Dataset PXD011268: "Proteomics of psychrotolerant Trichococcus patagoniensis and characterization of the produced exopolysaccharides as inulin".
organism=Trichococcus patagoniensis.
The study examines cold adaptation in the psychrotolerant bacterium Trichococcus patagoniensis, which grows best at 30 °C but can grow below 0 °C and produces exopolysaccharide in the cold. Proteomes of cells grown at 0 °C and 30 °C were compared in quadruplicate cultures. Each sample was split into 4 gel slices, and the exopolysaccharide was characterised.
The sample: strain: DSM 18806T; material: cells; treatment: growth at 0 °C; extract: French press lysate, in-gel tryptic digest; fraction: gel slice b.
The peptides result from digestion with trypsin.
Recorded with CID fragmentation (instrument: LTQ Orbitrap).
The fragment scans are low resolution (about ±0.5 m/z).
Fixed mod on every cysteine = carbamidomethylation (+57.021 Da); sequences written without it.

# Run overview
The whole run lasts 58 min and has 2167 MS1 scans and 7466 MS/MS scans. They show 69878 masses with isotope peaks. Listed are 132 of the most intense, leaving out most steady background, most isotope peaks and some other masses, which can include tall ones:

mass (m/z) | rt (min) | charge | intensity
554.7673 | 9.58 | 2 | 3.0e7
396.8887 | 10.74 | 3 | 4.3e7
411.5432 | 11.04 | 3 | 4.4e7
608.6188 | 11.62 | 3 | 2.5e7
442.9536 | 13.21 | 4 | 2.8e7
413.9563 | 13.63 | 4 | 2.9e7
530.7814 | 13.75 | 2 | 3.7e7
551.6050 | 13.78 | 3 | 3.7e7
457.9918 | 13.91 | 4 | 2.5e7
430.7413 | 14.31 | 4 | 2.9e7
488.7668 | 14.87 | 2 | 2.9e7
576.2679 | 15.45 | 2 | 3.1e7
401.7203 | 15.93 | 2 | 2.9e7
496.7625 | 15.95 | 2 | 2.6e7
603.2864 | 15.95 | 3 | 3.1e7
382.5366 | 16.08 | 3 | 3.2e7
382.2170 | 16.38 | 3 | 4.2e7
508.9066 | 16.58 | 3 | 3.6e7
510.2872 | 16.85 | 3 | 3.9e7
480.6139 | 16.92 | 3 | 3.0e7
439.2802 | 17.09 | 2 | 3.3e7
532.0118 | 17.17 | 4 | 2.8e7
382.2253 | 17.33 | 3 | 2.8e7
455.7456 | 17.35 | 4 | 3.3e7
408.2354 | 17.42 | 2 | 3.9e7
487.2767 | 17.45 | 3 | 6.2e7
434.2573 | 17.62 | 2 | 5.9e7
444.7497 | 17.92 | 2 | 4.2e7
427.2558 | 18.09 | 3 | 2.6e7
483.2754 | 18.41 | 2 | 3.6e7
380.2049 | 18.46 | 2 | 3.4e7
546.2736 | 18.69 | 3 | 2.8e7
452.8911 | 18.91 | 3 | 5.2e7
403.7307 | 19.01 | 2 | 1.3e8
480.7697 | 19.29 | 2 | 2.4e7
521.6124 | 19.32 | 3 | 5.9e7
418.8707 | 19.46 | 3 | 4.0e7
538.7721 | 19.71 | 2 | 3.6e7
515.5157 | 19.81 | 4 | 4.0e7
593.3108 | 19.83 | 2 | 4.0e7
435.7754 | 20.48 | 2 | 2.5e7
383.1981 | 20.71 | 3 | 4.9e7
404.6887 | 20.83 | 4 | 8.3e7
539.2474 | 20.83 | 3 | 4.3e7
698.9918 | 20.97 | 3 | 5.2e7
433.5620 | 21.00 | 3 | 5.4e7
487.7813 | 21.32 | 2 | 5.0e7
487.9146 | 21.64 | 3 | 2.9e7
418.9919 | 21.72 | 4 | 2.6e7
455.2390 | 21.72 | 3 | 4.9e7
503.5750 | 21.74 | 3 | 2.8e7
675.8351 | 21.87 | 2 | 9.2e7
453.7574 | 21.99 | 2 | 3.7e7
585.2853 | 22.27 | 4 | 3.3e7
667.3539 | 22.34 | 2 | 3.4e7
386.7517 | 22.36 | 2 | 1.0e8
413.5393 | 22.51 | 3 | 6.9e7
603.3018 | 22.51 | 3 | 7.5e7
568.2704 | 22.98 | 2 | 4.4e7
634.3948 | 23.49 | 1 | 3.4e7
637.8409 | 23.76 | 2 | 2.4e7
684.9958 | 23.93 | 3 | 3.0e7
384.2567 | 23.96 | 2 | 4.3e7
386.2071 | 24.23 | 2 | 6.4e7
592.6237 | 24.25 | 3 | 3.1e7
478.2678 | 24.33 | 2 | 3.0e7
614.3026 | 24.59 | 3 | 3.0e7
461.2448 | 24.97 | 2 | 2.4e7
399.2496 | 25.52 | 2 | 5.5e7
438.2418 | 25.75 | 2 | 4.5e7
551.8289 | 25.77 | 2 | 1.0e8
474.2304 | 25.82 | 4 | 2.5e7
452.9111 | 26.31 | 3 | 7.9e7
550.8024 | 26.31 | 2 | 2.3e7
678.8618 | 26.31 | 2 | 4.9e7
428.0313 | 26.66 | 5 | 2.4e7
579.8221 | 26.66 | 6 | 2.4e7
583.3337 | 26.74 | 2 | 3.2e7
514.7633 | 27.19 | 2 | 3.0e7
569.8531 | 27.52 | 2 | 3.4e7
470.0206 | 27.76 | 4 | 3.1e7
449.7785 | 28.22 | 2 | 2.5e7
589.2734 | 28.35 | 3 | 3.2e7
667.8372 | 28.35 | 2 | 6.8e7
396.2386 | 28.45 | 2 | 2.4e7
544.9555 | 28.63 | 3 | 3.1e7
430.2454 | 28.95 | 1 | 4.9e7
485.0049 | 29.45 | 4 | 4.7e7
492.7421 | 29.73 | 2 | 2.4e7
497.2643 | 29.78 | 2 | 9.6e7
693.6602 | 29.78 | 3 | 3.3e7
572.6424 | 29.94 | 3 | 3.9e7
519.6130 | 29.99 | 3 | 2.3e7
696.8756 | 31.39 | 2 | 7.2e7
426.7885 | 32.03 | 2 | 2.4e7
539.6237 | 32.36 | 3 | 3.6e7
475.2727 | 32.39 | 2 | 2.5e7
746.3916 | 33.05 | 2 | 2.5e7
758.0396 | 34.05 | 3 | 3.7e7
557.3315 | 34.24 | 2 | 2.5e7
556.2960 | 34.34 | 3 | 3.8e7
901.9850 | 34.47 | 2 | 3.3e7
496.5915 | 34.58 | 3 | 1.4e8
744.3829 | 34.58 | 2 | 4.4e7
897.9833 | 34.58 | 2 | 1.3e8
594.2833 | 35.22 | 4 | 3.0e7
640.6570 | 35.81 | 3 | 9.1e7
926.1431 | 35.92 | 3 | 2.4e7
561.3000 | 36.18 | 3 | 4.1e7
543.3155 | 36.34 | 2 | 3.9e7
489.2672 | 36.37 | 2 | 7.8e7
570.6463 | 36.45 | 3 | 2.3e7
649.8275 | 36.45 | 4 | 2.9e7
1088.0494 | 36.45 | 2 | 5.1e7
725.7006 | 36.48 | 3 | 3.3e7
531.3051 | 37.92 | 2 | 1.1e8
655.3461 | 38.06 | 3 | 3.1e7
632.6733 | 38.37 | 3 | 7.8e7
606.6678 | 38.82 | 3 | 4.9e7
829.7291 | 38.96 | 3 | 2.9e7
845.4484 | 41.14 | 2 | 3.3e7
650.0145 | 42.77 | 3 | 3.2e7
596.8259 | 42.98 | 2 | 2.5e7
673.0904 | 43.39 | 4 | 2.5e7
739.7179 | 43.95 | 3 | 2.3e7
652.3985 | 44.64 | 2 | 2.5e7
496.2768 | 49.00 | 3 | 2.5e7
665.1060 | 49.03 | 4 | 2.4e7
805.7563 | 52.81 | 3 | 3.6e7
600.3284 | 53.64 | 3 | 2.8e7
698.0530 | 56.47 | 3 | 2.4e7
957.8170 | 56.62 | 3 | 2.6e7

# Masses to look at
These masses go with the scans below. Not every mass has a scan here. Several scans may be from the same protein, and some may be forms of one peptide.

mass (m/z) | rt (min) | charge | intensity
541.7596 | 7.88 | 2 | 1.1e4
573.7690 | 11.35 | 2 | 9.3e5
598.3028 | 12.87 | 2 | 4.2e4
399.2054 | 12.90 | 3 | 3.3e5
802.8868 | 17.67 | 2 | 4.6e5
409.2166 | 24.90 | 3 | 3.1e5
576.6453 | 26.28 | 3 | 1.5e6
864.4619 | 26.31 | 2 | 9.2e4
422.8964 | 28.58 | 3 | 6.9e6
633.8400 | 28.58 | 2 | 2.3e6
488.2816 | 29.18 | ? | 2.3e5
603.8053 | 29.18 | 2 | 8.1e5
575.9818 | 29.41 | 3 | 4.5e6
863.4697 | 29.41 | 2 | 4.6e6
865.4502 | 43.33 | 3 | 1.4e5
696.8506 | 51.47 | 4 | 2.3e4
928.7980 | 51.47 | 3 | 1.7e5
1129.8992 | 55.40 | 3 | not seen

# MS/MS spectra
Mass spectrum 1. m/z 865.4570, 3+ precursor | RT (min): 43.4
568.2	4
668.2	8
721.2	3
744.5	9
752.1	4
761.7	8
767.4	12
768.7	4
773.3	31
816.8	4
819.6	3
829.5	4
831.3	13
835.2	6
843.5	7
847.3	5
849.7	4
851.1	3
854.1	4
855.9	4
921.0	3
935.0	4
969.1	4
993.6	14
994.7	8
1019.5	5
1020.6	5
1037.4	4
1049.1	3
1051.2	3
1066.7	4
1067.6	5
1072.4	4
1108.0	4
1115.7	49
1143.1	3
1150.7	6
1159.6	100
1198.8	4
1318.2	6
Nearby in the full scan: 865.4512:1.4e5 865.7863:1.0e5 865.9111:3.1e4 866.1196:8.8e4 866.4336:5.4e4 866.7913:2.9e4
Peak annotations: 767.4 = y13²⁺ | 1067.6 = y19²⁺ | 1115.7 = y20²⁺ | 744.5 = y20³⁺ | 1159.6 = y21²⁺ | 773.3 = y21³⁺ | 752.1 = b14²⁺ | 831.3 = b8-H2O
Call: YISPGSLMIVGNRNDIQEFALEK
Reliability: 0.90
Protein: Putative transcriptional regulator (C8U37_1332, A0A2T5I7Z6)

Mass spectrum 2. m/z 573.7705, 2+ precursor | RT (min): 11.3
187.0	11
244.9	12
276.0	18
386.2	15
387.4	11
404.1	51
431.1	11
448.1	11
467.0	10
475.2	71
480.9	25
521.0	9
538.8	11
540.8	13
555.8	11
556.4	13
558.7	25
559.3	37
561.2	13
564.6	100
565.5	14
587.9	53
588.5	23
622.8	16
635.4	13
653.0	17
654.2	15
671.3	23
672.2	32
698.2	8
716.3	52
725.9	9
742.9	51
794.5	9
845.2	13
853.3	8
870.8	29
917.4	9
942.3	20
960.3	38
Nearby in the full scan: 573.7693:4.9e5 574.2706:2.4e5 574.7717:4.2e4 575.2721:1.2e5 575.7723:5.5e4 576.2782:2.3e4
Peak annotations: 276.0 = y2 | 404.1 = y3 | 475.2 = y4 | 716.3 = y6 | 845.2 = y7 | 960.3 = y8 | 480.9 = y8²⁺ | 187.0 = b2 | 431.1 = b4 | 559.3 = b5 | 672.2 = b6 | 386.2 = y3-H2O | 942.3 = y8-H2O | 853.3 = b8-H2O | 564.6 = prec-H2O²⁺
Call: ADDEQLAQEK
Reliability: 0.99
Protein: phosphoglucomutase (alpha-D-glucose-1,6-bisphosphate-dependent) (C8U37_10249, A0A2T5IQ57)

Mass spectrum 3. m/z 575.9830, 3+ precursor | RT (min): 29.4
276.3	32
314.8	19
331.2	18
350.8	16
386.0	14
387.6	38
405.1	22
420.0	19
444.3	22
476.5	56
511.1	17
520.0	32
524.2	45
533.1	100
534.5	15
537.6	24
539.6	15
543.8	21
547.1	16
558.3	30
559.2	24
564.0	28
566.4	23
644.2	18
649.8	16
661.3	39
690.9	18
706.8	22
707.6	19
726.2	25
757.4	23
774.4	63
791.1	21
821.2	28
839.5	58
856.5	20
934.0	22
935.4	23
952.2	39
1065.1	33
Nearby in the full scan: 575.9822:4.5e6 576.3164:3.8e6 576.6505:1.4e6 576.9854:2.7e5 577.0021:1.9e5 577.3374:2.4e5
Peak annotations: 276.3 = y2 | 405.1 = y3 | 533.1 = y4 | 661.3 = y5 | 331.2 = y5²⁺ | 774.4 = y6 | 387.6 = y6²⁺ | 444.3 = y7²⁺ | 839.5 = b9 | 476.5 = b10²⁺ | 726.2 = b14²⁺ | 644.2 = y5-NH3 | 757.4 = y6-NH3 | 690.9 = y13-H2O²⁺ | 524.2 = b11-H2O²⁺
Call: QAQVLNAGGIIQQETR
Reliability: 0.90
Protein: Aspartyl/glutamyl-tRNA(Asn/Gln) amidotransferase subunit B (gatB, A0A2T5IMB8)

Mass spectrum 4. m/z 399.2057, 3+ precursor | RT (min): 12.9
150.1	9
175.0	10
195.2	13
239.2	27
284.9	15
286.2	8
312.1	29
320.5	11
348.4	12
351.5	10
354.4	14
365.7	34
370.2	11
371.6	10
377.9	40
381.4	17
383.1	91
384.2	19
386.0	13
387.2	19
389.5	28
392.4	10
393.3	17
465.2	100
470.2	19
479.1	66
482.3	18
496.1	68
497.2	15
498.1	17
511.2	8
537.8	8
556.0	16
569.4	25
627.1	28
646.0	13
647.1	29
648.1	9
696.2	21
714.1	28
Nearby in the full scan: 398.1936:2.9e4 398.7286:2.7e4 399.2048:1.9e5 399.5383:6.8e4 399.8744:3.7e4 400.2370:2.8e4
Peak annotations: 175.0 = y1 | 312.1 = y2 | 383.1 = y3 | 482.3 = y4 | 569.4 = y5 | 479.1 = y9²⁺ | 365.7 = y10³⁺ | 239.2 = b2 | 556.0 = b5 | 627.1 = b6 | 714.1 = b7 | 511.2 = b10²⁺ | 465.2 = y4-NH3 | 370.2 = y7²⁺ or b3 | 393.3 = prec-H2O³⁺ | 384.2 = y3 isotope
Call: THMSVASVAHR
Reliability: 0.99
Protein: Putative transcriptional regulator (C8U37_1332, A0A2T5I7Z6)

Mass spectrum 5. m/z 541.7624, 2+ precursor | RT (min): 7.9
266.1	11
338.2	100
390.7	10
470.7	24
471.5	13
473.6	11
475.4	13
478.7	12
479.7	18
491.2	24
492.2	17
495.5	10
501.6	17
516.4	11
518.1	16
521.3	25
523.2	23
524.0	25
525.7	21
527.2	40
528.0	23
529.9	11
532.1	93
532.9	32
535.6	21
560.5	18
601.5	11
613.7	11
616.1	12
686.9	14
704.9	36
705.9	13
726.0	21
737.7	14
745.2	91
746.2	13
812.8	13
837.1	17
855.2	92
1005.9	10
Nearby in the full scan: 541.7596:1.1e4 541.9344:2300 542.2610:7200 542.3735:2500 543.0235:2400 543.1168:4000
Peak annotations: 338.2 = y2 | 726.0 = y6 | 855.2 = y7 | 745.2 = b7 | 837.1 = y7-H2O | 746.2 = b7 isotope
Call: VKEGESDYR
Reliability: 0.95
Protein: Aspartyl/glutamyl-tRNA(Asn/Gln) amidotransferase subunit B (gatB, A0A2T5IMB8)

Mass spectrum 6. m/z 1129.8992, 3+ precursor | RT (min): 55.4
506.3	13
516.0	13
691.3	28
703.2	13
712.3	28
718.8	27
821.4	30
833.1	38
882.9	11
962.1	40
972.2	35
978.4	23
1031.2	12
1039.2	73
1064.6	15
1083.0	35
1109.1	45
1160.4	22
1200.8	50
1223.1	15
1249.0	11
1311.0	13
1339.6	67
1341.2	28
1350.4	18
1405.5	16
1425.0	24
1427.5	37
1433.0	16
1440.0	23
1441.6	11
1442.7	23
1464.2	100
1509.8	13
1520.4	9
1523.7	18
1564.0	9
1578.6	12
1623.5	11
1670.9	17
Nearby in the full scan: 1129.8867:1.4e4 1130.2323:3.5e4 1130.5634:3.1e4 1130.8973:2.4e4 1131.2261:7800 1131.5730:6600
Peak annotations: 506.3 = y4 | 821.4 = y7 | 712.3 = y13²⁺ | 1623.5 = y15 | 1440.0 = y26²⁺ | 882.9 = b16²⁺ | 1083.0 = b20²⁺ | 1441.6 = b27²⁺ | 1064.6 = b10-H2O
Call: QPQVGNTIEDQVVENLSLISSEEGDSLPAYR
Reliability: 0.90
Protein: Putative transcriptional regulator (C8U37_1332, A0A2T5I7Z6)

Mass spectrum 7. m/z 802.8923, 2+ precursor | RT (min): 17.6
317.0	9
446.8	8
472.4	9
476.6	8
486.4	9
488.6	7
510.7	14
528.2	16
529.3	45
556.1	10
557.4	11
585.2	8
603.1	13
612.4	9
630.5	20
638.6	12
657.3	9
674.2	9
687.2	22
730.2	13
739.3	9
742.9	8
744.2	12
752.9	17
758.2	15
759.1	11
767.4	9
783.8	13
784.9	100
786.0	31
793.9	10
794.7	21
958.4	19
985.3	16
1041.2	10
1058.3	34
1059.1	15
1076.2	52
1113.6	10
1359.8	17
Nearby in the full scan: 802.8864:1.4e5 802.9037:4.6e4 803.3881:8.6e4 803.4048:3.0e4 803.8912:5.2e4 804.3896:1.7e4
Peak annotations: 529.3 = y5 | 630.5 = y6 | 1113.6 = y11 | 557.4 = y11²⁺ | 1359.8 = b13 | 612.4 = y6-H2O | 603.1 = b5-NH3 | 958.4 = b9-NH3 | 793.9 = prec-H2O²⁺
Call: VYDNQGGQLTPDAAR
Reliability: 0.99
Protein: phosphoglucomutase (alpha-D-glucose-1,6-bisphosphate-dependent) (C8U37_10249, A0A2T5IQ57)

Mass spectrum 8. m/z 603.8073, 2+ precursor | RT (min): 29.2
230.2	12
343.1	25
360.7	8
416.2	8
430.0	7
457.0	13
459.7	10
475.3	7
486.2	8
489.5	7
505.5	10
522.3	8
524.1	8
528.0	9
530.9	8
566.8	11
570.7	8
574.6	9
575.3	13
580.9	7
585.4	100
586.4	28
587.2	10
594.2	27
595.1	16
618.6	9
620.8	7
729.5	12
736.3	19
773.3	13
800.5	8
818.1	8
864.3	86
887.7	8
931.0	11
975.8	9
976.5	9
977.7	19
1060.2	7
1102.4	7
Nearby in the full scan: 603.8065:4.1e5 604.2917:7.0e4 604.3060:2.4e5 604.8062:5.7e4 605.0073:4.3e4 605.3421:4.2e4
Peak annotations: 736.3 = y6 | 864.3 = y7 | 489.5 = y8²⁺ | 230.2 = b2 | 343.1 = b3 | 818.1 = b7 | 1060.2 = b9 | 800.5 = b7-H2O
Call: NDIQEFALEK
Reliability: 0.99
Protein: Putative transcriptional regulator (C8U37_1332, A0A2T5I7Z6)

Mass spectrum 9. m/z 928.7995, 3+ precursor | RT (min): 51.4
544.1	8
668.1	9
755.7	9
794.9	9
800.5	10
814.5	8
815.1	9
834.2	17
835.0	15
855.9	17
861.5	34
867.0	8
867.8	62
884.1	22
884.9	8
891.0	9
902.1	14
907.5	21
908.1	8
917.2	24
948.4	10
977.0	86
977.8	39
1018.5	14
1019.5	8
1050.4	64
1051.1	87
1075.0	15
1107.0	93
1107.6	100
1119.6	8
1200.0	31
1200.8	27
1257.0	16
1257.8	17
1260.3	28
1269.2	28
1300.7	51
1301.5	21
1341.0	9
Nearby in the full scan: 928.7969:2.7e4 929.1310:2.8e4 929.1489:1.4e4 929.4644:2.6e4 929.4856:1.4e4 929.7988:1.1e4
Peak annotations: 755.7 = y13²⁺ | 884.1 = y16²⁺ | 948.4 = y17²⁺ | 977.0 = y18²⁺ | 1050.4 = y19²⁺ | 1107.0 = y20²⁺ | 1200.0 = y21²⁺ | 800.5 = y21³⁺ | 1257.0 = y22²⁺ | 1300.7 = y23²⁺ | 1018.5 = b9 | 1269.2 = b23²⁺ | 814.5 = b7-H2O | 1260.3 = b23-H2O²⁺ | 867.8 = y23³⁺ or b16-H2O²⁺ | 1019.5 = b9 isotope
Call: LASNWLM[Oxidation]GEVSAYLNSEKVELADTK
Reliability: 0.99
Protein: Aspartyl/glutamyl-tRNA(Asn/Gln) amidotransferase subunit B (gatB, A0A2T5IMB8)

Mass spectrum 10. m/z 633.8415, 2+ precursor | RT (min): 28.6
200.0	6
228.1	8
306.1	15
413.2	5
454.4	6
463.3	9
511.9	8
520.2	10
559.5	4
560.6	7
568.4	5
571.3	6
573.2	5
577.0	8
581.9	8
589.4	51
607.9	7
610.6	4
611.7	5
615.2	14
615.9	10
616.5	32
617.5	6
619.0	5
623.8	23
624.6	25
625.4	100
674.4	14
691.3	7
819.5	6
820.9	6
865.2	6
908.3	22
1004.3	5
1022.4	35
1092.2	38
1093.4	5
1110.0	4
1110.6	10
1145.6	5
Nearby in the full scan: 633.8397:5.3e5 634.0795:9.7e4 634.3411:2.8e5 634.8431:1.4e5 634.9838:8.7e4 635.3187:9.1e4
Peak annotations: 691.3 = y5 | 463.3 = y7²⁺ | 520.2 = y8²⁺ | 228.1 = b2 | 1092.2 = b9 | 413.2 = y3-NH3 | 674.4 = y5-NH3 | 1022.4 = y8-NH3 | 200.0 = a2 | 577.0 = y4 or y9²⁺ | 908.3 = y7-NH3 or a8 | 624.6 = prec-H2O²⁺ | 1093.4 = b9 isotope
Call: NLNSFNFVRR
Reliability: 0.99
Protein: Aspartyl/glutamyl-tRNA(Asn/Gln) amidotransferase subunit B (gatB, A0A2T5IMB8)

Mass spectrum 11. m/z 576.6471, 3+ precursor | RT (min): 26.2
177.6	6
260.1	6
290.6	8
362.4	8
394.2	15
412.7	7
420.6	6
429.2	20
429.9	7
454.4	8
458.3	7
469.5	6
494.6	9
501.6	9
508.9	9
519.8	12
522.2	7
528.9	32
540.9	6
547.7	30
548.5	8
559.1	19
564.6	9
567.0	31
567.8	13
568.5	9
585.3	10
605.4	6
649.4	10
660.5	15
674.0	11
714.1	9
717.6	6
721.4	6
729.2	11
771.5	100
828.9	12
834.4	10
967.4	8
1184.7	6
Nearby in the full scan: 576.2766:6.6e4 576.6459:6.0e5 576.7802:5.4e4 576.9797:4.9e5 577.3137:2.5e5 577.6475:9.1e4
Peak annotations: 260.1 = y2 | 429.2 = y7²⁺ | 528.9 = y9²⁺ | 585.3 = y10²⁺ | 649.4 = y11²⁺ | 714.1 = y12²⁺ | 771.5 = y13²⁺ | 828.9 = y14²⁺ | 559.1 = b5 | 564.6 = b10²⁺ | 519.8 = y9-H2O²⁺
Call: ADDEQLAQEKLQVIK
Reliability: 0.99
Protein: phosphoglucomutase (alpha-D-glucose-1,6-bisphosphate-dependent) (C8U37_10249, A0A2T5IQ57)

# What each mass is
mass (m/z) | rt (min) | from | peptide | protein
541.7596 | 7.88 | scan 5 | VKEGESDYR | gatB
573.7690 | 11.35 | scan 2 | ADDEQLAQEK | phosphoglucomutase (alpha-D-glucose-1,6-bisphosphate-dependent) (A0A2T5IQ57)
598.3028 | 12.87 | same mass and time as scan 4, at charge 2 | THMSVASVAHR | Putative transcriptional regulator (A0A2T5I7Z6)
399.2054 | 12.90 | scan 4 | THMSVASVAHR | Putative transcriptional regulator (A0A2T5I7Z6)
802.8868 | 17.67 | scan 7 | VYDNQGGQLTPDAAR | phosphoglucomutase (alpha-D-glucose-1,6-bisphosphate-dependent) (A0A2T5IQ57)
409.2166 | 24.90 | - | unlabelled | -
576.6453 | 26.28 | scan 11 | ADDEQLAQEKLQVIK | phosphoglucomutase (alpha-D-glucose-1,6-bisphosphate-dependent) (A0A2T5IQ57)
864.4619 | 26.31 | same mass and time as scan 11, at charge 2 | ADDEQLAQEKLQVIK | phosphoglucomutase (alpha-D-glucose-1,6-bisphosphate-dependent) (A0A2T5IQ57)
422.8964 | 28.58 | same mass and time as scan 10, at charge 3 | NLNSFNFVRR | gatB
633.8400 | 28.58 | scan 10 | NLNSFNFVRR | gatB
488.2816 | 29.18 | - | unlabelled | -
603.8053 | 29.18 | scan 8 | NDIQEFALEK | Putative transcriptional regulator (A0A2T5I7Z6)
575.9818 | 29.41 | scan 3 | QAQVLNAGGIIQQETR | gatB
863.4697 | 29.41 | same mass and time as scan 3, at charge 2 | QAQVLNAGGIIQQETR | gatB
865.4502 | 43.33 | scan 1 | YISPGSLMIVGNRNDIQEFALEK | Putative transcriptional regulator (A0A2T5I7Z6)
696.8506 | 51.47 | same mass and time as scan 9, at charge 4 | LASNWLM[Oxidation]GEVSAYLNSEKVELADTK | gatB
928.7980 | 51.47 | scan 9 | LASNWLM[Oxidation]GEVSAYLNSEKVELADTK | gatB
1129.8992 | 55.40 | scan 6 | QPQVGNTIEDQVVENLSLISSEEGDSLPAYR | Putative transcriptional regulator (A0A2T5I7Z6)

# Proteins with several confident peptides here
- Scans 1, 4, 6 and 8: 4 peptides of Putative transcriptional regulator (C8U37_1332, A0A2T5I7Z6). These scans cover residues 112-134, 265-275 and 312-342 of its 440 residues.
- Scans 2, 7 and 11: 3 peptides of phosphoglucomutase (alpha-D-glucose-1,6-bisphosphate-dependent) (C8U37_10249, A0A2T5IQ57). These scans cover residues 150-164 and 516-530 of its 541 residues.
- Scans 3, 5, 9 and 10: 4 peptides of Aspartyl/glutamyl-tRNA(Asn/Gln) amidotransferase subunit B (gatB, A0A2T5IMB8). These scans cover residues 214-223, 232-247, 261-269 and 340-364 of its 476 residues.